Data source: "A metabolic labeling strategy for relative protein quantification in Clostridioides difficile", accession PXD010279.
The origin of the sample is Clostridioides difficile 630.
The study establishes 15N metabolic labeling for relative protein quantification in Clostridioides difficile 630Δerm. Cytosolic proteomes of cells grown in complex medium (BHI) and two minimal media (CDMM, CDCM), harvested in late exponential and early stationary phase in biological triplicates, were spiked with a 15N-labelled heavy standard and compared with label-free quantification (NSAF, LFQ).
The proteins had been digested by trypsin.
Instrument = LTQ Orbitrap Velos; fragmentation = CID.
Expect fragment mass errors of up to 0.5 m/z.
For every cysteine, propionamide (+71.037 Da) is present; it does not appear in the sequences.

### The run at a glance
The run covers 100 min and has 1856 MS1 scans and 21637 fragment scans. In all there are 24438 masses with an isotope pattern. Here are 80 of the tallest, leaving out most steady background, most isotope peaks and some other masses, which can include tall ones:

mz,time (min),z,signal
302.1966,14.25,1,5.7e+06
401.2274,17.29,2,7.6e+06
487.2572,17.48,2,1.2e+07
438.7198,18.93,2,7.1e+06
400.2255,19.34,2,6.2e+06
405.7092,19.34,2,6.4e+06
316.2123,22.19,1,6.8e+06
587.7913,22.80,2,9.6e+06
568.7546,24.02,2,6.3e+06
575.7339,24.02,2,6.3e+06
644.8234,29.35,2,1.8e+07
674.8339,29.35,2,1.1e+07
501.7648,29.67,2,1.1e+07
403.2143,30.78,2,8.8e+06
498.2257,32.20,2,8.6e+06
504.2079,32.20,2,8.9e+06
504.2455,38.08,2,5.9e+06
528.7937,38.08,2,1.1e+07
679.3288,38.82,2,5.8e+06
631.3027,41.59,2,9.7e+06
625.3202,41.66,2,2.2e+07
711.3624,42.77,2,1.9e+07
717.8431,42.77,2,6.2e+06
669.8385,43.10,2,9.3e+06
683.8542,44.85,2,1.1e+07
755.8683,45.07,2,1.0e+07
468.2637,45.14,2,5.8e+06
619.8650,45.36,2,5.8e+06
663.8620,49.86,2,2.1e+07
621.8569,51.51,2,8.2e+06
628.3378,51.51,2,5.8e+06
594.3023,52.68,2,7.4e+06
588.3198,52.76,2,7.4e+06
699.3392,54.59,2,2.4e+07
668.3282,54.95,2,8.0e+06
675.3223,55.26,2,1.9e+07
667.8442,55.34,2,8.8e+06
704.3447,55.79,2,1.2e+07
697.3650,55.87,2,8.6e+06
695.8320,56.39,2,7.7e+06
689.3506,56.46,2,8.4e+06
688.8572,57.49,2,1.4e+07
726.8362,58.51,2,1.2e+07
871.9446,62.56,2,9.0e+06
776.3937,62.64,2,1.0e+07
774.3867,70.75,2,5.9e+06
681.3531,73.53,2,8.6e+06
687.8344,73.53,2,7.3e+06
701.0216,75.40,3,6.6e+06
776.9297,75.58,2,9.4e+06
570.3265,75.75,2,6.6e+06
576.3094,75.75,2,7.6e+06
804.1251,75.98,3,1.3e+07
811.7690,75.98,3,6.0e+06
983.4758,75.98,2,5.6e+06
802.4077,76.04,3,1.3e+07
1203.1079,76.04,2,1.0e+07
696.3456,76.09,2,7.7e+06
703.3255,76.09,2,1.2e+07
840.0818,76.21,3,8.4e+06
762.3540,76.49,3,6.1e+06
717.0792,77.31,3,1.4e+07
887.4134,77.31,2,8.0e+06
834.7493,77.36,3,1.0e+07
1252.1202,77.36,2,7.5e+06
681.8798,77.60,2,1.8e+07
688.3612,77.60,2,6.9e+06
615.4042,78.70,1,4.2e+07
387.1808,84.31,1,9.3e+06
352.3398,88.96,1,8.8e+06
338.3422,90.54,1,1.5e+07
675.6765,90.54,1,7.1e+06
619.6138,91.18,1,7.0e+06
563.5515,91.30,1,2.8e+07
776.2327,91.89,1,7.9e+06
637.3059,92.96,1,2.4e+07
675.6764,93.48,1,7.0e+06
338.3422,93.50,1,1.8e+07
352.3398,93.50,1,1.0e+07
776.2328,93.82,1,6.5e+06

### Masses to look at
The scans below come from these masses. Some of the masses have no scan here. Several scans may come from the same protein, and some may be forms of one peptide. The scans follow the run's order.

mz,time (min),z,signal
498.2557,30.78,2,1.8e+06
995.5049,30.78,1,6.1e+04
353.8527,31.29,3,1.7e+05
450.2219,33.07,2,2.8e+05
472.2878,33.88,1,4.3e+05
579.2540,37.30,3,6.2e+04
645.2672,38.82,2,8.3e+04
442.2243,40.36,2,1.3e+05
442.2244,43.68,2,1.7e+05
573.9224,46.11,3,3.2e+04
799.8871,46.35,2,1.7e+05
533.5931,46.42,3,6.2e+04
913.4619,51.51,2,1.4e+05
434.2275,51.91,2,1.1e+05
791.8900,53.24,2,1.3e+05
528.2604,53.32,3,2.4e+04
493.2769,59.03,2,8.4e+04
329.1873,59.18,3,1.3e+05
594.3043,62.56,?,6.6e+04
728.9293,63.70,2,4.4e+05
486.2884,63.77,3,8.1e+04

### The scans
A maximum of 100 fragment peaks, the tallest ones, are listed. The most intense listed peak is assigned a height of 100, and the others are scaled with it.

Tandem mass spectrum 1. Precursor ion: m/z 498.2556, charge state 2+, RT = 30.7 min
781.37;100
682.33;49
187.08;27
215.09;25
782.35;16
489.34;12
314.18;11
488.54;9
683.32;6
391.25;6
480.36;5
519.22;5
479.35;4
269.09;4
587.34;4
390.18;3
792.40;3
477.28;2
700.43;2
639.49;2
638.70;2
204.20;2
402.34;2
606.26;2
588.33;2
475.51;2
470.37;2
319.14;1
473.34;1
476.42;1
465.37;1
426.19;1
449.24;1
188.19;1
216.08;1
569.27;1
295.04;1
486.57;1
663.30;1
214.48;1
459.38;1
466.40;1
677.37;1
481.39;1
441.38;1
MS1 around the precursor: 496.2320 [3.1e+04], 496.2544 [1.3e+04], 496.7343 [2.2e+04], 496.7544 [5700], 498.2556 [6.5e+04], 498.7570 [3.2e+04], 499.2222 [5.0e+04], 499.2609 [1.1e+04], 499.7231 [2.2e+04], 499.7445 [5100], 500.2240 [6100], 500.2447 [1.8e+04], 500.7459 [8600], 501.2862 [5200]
Labelled peaks: 187.08 = a2 or y2-17, 215.09 = b2, 314.18 = b3, 390.18 = y4, 391.25 = y7^2, 477.28 = b4, 489.34 = p-18^2, 519.22 = y5, 682.33 = y6, 683.32 = y6 M+1, 781.37 = y7, 782.35 = y7 M+1, 792.40 = b7
Best hit: TLVYEADGK
Conf.: 99%

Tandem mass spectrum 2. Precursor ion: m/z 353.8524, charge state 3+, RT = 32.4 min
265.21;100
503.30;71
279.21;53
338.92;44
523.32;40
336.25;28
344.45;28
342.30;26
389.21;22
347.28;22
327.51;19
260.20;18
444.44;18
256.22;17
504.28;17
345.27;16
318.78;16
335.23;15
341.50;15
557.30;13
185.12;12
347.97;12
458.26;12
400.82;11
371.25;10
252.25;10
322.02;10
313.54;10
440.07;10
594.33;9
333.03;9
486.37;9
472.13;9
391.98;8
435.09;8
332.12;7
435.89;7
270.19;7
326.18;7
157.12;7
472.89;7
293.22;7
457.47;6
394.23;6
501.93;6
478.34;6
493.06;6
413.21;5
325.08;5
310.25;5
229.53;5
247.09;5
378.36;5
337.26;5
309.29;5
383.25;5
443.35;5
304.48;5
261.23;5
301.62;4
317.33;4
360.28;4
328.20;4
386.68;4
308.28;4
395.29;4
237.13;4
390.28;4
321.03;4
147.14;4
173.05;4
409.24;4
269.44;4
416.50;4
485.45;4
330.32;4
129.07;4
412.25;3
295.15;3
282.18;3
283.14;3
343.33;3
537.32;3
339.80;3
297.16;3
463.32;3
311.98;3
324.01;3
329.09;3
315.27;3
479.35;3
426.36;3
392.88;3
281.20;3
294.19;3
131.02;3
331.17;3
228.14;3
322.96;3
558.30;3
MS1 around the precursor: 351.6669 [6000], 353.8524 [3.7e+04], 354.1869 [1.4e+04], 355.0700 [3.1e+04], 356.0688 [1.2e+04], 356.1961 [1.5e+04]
Labelled peaks: 147.14 = y1, 173.05 = b2, 252.25 = y4^2, 260.20 = y2, 279.21 = b5^2, 336.25 = b6^2, 347.97 = p-18^3, 371.25 = y3-18, 389.21 = y3, 390.28 = y3 M+1, 400.82 = b7^2, 444.44 = y7^2, 458.26 = b4, 503.30 = y4, 504.28 = y4 M+1, 557.30 = b5, 558.30 = b5 M+1
Best hit: GDREVNEIK
Conf.: 99%

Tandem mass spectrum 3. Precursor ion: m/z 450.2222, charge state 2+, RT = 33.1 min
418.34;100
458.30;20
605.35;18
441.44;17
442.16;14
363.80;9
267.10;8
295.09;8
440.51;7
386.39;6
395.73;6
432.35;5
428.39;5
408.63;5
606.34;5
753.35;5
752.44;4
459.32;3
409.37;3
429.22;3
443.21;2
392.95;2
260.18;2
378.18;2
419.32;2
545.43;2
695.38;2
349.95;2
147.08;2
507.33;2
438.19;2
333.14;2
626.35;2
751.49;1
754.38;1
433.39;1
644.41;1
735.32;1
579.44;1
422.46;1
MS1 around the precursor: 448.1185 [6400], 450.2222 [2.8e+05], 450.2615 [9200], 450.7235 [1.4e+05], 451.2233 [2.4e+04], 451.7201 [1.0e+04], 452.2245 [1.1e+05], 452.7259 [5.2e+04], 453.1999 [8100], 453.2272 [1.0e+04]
Labelled peaks: 147.08 = y1, 260.18 = y2, 267.10 = a2, 295.09 = b2, 441.44 = p-18^2, 442.16 = b3, 443.21 = b3 M+1, 458.30 = y4, 459.32 = y4 M+1, 605.35 = y5, 606.34 = y5 M+1, 752.44 = y6, 753.35 = b6, 754.38 = b6 M+1
Best hit: M[Oxidation]FM[Oxidation]PTLK
Conf.: 99%

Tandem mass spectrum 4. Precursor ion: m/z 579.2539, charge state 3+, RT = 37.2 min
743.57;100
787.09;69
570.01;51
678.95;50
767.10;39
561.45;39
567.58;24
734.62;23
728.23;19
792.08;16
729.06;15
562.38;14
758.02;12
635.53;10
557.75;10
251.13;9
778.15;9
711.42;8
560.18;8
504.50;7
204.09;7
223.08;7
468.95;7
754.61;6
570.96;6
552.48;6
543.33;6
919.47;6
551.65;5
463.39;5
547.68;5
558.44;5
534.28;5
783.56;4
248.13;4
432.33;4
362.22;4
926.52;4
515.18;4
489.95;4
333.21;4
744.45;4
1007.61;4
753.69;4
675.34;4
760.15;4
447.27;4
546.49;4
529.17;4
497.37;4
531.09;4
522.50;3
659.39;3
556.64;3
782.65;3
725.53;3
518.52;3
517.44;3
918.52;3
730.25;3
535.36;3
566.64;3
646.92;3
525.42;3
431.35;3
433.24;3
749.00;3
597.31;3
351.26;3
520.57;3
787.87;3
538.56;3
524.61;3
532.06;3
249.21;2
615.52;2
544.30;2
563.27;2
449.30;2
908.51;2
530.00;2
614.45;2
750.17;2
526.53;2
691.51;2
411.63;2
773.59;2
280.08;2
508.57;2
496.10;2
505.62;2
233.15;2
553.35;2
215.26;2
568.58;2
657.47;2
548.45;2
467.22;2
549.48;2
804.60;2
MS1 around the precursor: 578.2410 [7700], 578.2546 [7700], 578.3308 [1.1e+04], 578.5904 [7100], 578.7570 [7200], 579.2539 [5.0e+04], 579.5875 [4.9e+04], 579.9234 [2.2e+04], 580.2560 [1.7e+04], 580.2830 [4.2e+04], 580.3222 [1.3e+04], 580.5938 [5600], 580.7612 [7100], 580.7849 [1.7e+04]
Labelled peaks: 204.09 = y2, 251.13 = b2, 447.27 = y4, 467.22 = b4, 561.45 = y10^2, 635.53 = y11^2, 675.34 = y6, 678.95 = y12^2, 734.62 = y13-18^2, 743.57 = y13^2, 758.02 = b13-18^2, 767.10 = b13^2, 778.15 = y14-18^2 or y14-17^2, 787.09 = y14^2, 1007.61 = y9
Best hit: YSESM[Oxidation]N[Deamidated]ANFIDKDGK
Conf.: 90%
Alternatives: YSESM[Oxidation]NAN[Deamidated]FIDKDGK [5%]

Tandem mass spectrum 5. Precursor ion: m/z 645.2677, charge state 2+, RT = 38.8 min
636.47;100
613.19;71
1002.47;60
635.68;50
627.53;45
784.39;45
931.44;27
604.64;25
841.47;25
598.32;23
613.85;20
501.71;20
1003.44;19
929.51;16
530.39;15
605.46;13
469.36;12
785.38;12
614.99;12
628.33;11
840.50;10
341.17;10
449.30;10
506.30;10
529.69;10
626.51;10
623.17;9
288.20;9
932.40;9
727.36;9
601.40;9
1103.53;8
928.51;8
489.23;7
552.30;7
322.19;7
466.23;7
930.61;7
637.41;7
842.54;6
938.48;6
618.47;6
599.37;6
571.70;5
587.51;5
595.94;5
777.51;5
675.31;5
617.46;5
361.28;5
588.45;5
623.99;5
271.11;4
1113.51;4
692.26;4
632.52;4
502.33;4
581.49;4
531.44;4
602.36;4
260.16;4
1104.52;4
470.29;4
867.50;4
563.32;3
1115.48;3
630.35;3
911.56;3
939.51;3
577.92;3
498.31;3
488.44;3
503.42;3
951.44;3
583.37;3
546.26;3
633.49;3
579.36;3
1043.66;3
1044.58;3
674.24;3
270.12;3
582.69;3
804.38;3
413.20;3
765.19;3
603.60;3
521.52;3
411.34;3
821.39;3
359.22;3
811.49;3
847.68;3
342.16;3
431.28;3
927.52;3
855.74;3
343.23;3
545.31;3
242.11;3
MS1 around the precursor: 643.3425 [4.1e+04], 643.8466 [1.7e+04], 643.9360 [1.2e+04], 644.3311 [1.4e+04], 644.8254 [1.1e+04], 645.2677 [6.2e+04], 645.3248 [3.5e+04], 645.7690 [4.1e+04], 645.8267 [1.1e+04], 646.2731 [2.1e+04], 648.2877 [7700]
Labelled peaks: 260.16 = a2, 270.12 = b2-18, 288.20 = b2, 322.19 = y2, 341.17 = b3-18, 359.22 = b3, 469.36 = y3, 470.29 = y3 M+1, 501.71 = y8^2, 506.30 = b4, 545.31 = b5-18, 563.32 = b5, 598.32 = y4, 599.37 = y4 M+1, 636.47 = p-18^2, 674.24 = b6-18, 692.26 = b6, 727.36 = y5, 784.39 = y6, 785.38 = y6 M+1, 821.39 = b7, 931.44 = y7, 932.40 = y7 M+1, 1002.47 = y8, 1003.44 = y8 M+1, 1103.53 = y9, 1104.52 = y9 M+1, 1115.48 = b9
Best hit: WTAM[Oxidation]GEEM[Oxidation]FR
Conf.: 99%

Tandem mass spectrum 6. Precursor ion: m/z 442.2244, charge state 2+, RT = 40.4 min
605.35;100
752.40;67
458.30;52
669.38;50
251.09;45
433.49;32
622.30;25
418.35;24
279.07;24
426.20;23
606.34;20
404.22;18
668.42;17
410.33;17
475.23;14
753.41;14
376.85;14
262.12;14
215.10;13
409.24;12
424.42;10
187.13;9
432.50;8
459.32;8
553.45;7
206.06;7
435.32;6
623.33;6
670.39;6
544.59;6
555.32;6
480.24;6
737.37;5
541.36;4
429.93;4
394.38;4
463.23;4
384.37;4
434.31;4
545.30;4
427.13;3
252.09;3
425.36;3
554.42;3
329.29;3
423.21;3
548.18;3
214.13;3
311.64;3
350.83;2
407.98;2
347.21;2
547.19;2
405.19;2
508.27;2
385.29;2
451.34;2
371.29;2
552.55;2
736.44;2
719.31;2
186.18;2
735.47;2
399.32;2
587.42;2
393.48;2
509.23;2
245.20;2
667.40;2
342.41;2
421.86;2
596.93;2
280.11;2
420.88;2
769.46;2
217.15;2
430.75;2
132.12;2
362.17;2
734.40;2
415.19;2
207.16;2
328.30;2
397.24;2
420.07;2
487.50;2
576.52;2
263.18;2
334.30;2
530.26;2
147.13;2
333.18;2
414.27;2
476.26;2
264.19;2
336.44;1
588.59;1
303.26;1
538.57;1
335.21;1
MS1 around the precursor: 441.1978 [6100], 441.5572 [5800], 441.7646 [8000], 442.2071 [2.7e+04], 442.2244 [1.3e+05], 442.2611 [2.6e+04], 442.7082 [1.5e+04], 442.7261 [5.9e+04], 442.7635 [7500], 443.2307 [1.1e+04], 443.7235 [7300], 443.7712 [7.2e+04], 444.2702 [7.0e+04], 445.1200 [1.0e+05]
Relative to scan 3, the neutral mass is about 16.00 Da lighter. Recurring here: that scan's y4, y5 and y6. Moved by the same mass: that scan's b2 to 279.07, b3 to 426.20, b6 to 737.37.
Labelled peaks: 251.09 = a2, 262.12 = b2-17, 279.07 = b2, 376.85 = y6^2, 426.20 = b3, 427.13 = b3 M+1, 433.49 = p-18^2, 458.30 = y4, 459.32 = y4 M+1, 587.42 = y5-18, 605.35 = y5, 606.34 = y5 M+1, 719.31 = b6-18, 737.37 = b6, 752.40 = y6, 753.41 = y6 M+1
Best hit: MFM[Oxidation]PTLK
Conf.: 95%

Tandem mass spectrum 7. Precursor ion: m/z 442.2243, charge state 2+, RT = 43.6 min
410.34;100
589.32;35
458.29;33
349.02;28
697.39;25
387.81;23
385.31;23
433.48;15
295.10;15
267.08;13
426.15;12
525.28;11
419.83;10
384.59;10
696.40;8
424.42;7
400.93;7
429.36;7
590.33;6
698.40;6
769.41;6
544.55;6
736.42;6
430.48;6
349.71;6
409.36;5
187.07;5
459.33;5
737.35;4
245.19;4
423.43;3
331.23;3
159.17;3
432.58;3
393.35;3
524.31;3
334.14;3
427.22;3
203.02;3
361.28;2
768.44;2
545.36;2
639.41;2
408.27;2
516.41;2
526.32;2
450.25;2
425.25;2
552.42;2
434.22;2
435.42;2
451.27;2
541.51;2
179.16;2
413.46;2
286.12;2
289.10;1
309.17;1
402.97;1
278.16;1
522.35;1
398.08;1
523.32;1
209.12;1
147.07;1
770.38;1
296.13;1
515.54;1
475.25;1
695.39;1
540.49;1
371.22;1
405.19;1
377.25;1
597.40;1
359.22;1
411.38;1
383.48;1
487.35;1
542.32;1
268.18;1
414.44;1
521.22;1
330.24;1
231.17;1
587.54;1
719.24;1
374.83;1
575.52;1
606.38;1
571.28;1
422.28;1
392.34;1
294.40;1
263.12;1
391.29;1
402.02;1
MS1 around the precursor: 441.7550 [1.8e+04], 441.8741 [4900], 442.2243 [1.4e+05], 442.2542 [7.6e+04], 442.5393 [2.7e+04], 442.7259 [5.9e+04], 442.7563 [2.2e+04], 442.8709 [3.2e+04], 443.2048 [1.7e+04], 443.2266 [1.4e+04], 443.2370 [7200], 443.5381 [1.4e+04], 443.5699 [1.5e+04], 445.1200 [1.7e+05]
The same precursor as scan 6, but 3 min later. A modification may sit on another residue here, which would move the fragments between the two sites. The peaks in common include scan 6's b3, b6 and y4.
Labelled peaks: 267.08 = a2, 295.10 = b2, 361.28 = y3, 408.27 = b3-18, 426.15 = b3, 427.22 = b3 M+1, 433.48 = p-18^2, 458.29 = y4, 459.33 = y4 M+1, 589.32 = y5, 590.33 = y5 M+1, 736.42 = y6, 737.35 = b6
Best hit: M[Oxidation]FMPTLK
Conf.: 98%

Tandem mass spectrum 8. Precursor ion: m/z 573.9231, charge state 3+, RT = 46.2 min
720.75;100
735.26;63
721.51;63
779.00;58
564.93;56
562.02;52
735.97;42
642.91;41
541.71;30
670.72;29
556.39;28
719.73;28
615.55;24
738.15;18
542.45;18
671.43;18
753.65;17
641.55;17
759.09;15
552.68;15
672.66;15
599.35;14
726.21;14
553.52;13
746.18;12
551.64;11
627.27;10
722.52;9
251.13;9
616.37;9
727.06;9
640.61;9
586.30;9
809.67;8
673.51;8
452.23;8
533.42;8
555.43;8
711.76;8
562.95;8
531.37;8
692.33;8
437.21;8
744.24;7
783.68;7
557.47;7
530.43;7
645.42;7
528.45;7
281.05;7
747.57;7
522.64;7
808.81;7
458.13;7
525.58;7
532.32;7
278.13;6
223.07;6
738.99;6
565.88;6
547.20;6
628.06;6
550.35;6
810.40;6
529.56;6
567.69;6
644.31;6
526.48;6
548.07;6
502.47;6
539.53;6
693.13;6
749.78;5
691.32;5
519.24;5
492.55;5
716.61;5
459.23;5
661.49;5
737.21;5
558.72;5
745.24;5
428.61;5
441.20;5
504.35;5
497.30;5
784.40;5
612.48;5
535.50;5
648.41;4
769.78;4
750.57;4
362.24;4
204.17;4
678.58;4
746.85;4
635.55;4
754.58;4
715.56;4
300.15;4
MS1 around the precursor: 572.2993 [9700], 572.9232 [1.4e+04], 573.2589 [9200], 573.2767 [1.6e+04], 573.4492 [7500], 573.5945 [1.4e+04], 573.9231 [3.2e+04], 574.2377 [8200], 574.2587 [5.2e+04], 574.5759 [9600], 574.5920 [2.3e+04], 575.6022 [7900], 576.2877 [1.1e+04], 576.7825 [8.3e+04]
Against scan 4, this peptide measures about 15.99 Da lighter. Shared peaks include that scan's b2 and y2. Moved by the same mass, divided by the ion's charge: scan 4's b13^2 to 759.09, y11^2 to 627.27, y12^2 to 670.72, y13^2 to 735.26, y14^2 to 779.00.
Labelled peaks: 204.17 = y2, 251.13 = b2, 562.02 = y10^2, 627.27 = y11^2, 670.72 = y12^2, 735.26 = y13^2, 759.09 = b13^2, 779.00 = y14^2, 784.40 = b7
Best hit: YSESMN[Deamidated]ANFIDKDGK
Conf.: 70%
Alternatives: YSESMNAN[Deamidated]FIDKDGK [15%]

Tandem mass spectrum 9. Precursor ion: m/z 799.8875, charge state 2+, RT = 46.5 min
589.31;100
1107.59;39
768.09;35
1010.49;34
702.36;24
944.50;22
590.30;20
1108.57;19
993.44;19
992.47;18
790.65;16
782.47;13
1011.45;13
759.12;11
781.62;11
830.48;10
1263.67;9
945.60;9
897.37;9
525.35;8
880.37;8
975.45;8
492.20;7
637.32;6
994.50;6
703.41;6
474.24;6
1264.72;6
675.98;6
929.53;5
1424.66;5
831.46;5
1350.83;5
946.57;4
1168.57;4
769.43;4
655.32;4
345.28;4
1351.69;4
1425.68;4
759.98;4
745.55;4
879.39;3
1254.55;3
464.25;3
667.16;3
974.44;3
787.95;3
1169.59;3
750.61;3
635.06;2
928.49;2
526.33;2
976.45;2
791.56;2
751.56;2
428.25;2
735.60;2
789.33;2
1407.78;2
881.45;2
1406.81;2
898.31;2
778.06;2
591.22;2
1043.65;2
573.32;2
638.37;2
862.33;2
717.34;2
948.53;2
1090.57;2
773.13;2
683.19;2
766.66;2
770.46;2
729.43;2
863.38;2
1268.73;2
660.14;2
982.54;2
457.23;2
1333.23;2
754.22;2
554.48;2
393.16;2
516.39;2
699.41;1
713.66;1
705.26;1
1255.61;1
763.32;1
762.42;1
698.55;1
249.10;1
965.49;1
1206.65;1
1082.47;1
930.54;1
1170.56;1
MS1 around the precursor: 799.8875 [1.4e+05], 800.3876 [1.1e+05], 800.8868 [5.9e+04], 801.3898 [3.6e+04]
Labelled peaks: 345.28 = y3, 464.25 = a5, 589.31 = y5, 590.30 = y5 M+1, 637.32 = b6-18, 638.37 = b6-18 M+1, 655.32 = b6, 675.98 = y12^2, 702.36 = y6, 703.41 = y6 M+1, 769.43 = b7, 770.46 = b7 M+1, 790.65 = p-18^2, 830.48 = y7, 831.46 = y7 M+1, 879.39 = b8-18, 880.37 = b8-17, 881.45 = b8-17 M+1, 897.37 = b8, 898.31 = b8 M+1, 944.50 = y8, 945.60 = y8 M+1, 992.47 = b9-18, 993.44 = b9-17, 994.50 = b9-17 M+1, 1010.49 = b9, 1011.45 = b9 M+1, 1107.59 = y9, 1108.57 = y9 M+1, 1254.55 = b11, 1255.61 = b11 M+1, 1263.67 = y11, 1264.72 = y11 M+1, 1350.83 = y12, 1351.69 = y12 M+1, 1407.78 = b13-17, 1424.66 = b13, 1425.68 = b13 M+1
Best hit: M[Oxidation]TSGVYNQLPM[Oxidation]GLR
Conf.: 98%

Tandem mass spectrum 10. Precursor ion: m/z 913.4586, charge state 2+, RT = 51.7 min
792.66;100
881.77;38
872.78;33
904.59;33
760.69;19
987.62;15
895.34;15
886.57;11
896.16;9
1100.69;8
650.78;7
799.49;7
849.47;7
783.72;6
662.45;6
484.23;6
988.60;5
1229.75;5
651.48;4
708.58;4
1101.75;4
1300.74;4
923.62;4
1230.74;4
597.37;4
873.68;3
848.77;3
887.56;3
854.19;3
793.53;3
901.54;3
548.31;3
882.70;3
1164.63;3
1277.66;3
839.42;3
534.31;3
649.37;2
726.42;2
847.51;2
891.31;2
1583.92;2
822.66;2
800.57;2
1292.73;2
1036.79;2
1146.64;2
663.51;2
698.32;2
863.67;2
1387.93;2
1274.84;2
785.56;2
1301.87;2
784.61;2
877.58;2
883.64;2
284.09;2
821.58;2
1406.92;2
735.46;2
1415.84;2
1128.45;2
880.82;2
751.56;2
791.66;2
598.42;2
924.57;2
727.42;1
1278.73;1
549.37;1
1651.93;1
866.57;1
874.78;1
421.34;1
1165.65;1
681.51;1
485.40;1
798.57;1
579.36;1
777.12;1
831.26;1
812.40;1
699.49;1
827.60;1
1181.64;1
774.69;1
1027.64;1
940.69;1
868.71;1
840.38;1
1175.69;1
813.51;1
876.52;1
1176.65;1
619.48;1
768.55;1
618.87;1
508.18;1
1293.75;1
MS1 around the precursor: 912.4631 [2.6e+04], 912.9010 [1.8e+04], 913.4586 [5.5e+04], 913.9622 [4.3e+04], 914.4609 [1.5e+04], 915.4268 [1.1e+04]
Labelled peaks: 534.31 = y4, 597.37 = b6, 598.42 = b6 M+1, 662.45 = y5, 663.51 = y5 M+1, 726.42 = b7, 727.42 = b7 M+1, 792.66 = y14^2, 799.49 = y6, 800.57 = y6 M+1, 839.42 = b8, 840.38 = b8 M+1, 886.57 = y7, 887.56 = y7 M+1, 904.59 = p-18^2, 987.62 = y8, 988.60 = y8 M+1, 1100.69 = y9, 1101.75 = y9 M+1, 1164.63 = b11, 1165.65 = b11 M+1, 1229.75 = y10, 1230.74 = y10 M+1, 1300.74 = y11, 1301.87 = y11 M+1, 1583.92 = y14
Best hit: EIPADAEITSHQLM[Oxidation]VR
Conf.: 99%

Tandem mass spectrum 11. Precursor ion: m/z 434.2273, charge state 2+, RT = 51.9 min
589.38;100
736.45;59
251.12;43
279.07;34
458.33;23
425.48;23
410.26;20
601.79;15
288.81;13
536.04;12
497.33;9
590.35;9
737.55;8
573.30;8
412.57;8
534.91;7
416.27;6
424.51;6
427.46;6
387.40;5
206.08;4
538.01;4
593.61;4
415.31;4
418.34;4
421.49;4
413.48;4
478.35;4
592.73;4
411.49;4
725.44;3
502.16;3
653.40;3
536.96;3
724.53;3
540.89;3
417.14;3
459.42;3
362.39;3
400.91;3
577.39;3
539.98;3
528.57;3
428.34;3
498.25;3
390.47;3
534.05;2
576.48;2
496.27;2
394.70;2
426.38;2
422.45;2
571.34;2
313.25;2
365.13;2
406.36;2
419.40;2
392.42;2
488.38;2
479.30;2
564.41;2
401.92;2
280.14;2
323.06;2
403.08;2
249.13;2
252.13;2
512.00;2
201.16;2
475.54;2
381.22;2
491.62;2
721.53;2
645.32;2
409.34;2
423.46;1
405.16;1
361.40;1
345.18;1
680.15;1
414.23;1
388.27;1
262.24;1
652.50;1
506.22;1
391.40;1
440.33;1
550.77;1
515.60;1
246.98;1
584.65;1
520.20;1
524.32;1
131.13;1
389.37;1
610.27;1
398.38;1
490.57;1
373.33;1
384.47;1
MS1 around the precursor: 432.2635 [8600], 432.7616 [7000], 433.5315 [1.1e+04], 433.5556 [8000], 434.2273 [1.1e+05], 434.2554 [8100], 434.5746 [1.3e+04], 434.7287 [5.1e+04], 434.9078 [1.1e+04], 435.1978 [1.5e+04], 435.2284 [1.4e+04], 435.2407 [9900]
Relative to scan 7, the neutral mass is about 15.99 Da lighter. Shared peaks include scan 7's y4, y5 and y6. Moved by the same mass: scan 7's b2 to 279.07, b3 to 410.26.
Labelled peaks: 251.12 = a2, 279.07 = b2, 410.26 = b3, 425.48 = p-18^2, 458.33 = y4, 459.42 = y4 M+1, 571.34 = y5-18, 589.38 = y5, 590.35 = y5 M+1, 736.45 = y6, 737.55 = y6 M+1
Best hit: MFMPTLK
Conf.: 98%

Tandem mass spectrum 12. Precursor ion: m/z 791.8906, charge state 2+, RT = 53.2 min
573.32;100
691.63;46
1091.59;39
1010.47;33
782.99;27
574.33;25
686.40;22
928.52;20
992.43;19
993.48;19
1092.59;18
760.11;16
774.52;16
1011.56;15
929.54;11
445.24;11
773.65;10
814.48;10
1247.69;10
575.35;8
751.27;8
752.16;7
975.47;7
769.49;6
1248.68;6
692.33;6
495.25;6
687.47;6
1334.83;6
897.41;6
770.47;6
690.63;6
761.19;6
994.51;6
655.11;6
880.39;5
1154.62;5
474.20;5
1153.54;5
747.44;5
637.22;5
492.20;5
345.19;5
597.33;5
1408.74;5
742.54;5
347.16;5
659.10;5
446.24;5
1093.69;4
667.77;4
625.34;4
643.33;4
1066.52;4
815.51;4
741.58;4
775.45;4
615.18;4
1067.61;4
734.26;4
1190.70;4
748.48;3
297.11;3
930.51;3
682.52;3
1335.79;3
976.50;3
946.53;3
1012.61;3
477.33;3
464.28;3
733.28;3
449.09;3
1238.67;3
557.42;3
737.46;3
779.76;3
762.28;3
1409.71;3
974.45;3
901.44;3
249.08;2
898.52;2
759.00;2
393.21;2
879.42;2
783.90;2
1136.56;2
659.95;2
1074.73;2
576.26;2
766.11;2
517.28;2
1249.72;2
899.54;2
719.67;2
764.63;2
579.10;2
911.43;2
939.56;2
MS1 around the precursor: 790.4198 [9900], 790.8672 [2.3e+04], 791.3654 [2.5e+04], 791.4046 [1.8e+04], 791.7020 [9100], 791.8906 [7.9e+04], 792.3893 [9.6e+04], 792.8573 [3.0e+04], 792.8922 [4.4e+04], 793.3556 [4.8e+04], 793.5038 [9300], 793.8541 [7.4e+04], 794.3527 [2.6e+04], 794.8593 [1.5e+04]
Compared with scan 9, this peptide measures about 15.99 Da lighter. Shared peaks include scan 9's b8, b9 and y3. Shifted by that mass: that scan's b11 to 1238.67, b13 to 1408.74, y5 to 573.32, y6 to 686.40, y7 to 814.48.
Labelled peaks: 249.08 = b2, 345.19 = y3, 393.21 = b4, 464.28 = a5, 474.20 = b5-18, 492.20 = b5, 573.32 = y5, 574.33 = y5 M+1, 637.22 = b6-18, 686.40 = y6, 687.47 = y6 M+1, 751.27 = b7-18, 782.99 = p-18^2, 814.48 = y7, 815.51 = y7 M+1, 879.42 = b8-18, 880.39 = b8-17, 897.41 = b8, 898.52 = b8 M+1, 928.52 = y8, 929.54 = y8 M+1, 992.43 = b9-18, 1010.47 = b9, 1011.56 = b9 M+1, 1091.59 = y9, 1092.59 = y9 M+1, 1190.70 = y10, 1238.67 = b11, 1247.69 = y11, 1248.68 = y11 M+1, 1408.74 = b13, 1409.71 = b13 M+1
Best hit: M[Oxidation]TSGVYNQLPMGLR
Conf.: 99%

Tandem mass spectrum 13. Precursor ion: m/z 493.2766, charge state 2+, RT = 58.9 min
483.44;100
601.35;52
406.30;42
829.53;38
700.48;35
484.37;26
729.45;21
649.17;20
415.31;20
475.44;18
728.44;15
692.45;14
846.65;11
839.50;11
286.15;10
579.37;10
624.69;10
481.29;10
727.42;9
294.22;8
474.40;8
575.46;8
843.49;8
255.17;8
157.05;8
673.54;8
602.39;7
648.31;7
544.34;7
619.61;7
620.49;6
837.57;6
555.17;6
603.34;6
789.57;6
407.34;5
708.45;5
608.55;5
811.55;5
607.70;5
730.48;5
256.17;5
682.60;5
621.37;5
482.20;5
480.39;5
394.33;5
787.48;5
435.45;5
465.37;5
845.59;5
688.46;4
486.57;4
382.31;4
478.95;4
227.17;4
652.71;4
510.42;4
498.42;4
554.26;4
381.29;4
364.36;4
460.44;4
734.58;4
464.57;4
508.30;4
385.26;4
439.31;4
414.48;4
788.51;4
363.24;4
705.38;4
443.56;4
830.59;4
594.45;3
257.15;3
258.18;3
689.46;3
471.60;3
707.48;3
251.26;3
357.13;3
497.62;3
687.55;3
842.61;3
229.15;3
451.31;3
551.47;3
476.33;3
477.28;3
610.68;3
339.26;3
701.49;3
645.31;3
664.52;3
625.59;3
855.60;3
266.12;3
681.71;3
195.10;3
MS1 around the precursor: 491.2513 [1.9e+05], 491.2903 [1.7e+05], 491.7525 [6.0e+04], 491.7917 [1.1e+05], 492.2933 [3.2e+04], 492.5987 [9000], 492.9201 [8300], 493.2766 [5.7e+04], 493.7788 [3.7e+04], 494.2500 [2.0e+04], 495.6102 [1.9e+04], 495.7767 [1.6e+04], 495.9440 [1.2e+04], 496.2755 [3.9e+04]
Labelled peaks: 157.05 = b2, 286.15 = b3, 294.22 = y2, 385.26 = b4, 406.30 = y7-18^2, 407.34 = y3, 415.31 = y7^2, 544.34 = y4, 579.37 = b6, 601.35 = y5, 602.39 = y5 M+1, 692.45 = b7, 700.48 = y6, 701.49 = y6 M+1, 829.53 = y7, 830.59 = y7 M+1, 839.50 = b8
Best hit: GVEVGHIFK
Conf.: 99%

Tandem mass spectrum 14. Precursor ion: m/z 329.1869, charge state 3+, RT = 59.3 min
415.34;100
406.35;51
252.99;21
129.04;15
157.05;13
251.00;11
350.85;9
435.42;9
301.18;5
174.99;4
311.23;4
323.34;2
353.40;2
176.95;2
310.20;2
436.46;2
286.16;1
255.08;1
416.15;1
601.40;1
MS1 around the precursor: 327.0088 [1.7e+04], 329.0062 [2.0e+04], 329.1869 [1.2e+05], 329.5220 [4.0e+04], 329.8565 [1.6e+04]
Same neutral mass as scan 13, at another charge and at about the same time. The peaks in common include that scan's b2, b3, y5 and y7^2.
Labelled peaks: 129.04 = a2 or y1-18, 157.05 = b2, 286.16 = b3, 301.18 = y5^2, 323.34 = p-18^3, 350.85 = y6^2, 406.35 = y7-18^2, 415.34 = y7^2, 601.40 = y5
Best hit: GVEVGHIFK
Conf.: 90%

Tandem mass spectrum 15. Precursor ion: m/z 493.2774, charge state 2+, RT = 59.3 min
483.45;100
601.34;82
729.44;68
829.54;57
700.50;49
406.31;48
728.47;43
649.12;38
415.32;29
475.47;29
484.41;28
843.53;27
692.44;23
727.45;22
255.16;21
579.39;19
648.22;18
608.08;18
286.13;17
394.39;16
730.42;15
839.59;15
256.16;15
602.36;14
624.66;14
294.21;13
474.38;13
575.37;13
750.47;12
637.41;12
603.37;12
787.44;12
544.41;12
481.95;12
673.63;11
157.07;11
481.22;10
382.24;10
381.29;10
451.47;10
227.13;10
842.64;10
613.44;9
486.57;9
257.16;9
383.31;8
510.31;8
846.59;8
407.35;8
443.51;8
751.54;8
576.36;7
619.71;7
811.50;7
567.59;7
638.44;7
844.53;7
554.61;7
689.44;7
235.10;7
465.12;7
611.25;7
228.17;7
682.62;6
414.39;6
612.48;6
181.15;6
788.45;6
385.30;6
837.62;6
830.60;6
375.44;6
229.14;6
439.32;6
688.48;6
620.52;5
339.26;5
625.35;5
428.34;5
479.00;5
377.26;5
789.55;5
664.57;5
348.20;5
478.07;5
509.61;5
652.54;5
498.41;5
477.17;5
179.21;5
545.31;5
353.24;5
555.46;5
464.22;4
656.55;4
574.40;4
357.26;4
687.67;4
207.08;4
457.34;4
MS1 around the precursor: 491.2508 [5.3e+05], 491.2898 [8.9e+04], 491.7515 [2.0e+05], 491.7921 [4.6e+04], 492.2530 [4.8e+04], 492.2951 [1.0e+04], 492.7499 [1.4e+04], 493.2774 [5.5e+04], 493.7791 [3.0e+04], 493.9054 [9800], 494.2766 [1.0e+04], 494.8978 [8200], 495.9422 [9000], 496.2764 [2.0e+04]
The same neutral mass as scan 14, at another charge and at about the same time. Shared peaks include that scan's b2, b3, y5 and y7^2.
Labelled peaks: 157.07 = b2, 286.13 = b3, 294.21 = y2, 385.30 = b4, 406.31 = y7-18^2, 407.35 = y3, 415.32 = y7^2, 544.41 = y4, 545.31 = y4 M+1, 579.39 = b6, 601.34 = y5, 602.36 = y5 M+1, 692.44 = b7, 700.50 = y6, 829.54 = y7, 830.60 = y7 M+1, 839.59 = b8
Best hit: GVEVGHIFK
Conf.: 99%

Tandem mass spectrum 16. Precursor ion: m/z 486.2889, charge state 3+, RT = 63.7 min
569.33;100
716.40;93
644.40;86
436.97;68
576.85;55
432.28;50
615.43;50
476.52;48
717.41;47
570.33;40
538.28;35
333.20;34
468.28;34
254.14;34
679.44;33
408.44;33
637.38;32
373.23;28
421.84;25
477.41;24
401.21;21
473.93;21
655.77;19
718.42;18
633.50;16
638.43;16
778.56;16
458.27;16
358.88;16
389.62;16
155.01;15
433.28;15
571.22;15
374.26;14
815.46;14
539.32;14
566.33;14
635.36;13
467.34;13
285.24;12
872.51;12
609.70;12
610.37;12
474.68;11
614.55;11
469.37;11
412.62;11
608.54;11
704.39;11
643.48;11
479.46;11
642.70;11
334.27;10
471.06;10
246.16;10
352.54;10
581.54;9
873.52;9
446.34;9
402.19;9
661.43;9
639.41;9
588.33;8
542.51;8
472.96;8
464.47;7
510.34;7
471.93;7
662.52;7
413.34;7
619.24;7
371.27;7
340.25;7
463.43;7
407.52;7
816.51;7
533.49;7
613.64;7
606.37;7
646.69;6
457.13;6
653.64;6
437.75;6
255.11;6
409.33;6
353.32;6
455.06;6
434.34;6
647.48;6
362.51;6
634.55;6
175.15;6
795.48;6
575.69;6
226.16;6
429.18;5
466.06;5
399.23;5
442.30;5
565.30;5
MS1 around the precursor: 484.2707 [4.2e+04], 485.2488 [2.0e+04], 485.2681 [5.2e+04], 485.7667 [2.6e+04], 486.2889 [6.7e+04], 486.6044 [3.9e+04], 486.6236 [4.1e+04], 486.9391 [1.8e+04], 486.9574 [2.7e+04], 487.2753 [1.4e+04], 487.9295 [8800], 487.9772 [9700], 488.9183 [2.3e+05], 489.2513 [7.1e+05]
Labelled peaks: 246.16 = y2, 340.25 = b6^2, 389.62 = y6^2, 421.84 = b7^2, 446.34 = y7^2, 542.51 = b9^2, 566.33 = b5, 606.37 = b10^2, 608.54 = y10^2, 615.43 = y5, 679.44 = b6, 778.56 = y6
Best hit: QLPLNLYQIQVK
Conf.: 90%

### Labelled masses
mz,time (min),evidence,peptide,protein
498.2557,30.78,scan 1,TLVYEADGK,proS1
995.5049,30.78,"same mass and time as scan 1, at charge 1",TLVYEADGK,proS1
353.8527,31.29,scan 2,GDREVNEIK,proS1
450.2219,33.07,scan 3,M[Oxidation]FM[Oxidation]PTLK,proS1
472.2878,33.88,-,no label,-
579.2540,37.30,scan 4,YSESM[Oxidation]N[Deamidated]ANFIDKDGK (site uncertain),proS1
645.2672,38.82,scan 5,WTAM[Oxidation]GEEM[Oxidation]FR,proS1
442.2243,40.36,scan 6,MFM[Oxidation]PTLK,proS1
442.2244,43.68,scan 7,M[Oxidation]FMPTLK,proS1
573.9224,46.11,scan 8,YSESMN[Deamidated]ANFIDKDGK (site uncertain),proS1
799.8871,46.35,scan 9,M[Oxidation]TSGVYNQLPM[Oxidation]GLR,proS1
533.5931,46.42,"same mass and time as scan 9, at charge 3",M[Oxidation]TSGVYNQLPM[Oxidation]GLR,proS1
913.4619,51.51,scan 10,EIPADAEITSHQLM[Oxidation]VR,proS1
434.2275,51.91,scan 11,MFMPTLK,proS1
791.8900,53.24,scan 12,M[Oxidation]TSGVYNQLPMGLR,proS1
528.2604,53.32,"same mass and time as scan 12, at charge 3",M[Oxidation]TSGVYNQLPMGLR,proS1
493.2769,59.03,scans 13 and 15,GVEVGHIFK,proS1
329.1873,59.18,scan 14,GVEVGHIFK,proS1
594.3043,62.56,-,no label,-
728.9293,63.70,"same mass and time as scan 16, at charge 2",QLPLNLYQIQVK,proS1
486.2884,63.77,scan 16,QLPLNLYQIQVK,proS1

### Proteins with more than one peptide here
- Scans 1, 2, 3, 4, 5, 6, 7, 8, 9, 10, 11, 12, 13, 14, 15 and 16: 9 peptides of Proline--tRNA ligase 1 (proS1, Q18CD2). These scans cover residues 6-28, 35-48, 86-95, 127-138, 279-287, 295-303, 403-411 and 416-430 of its 571 residues.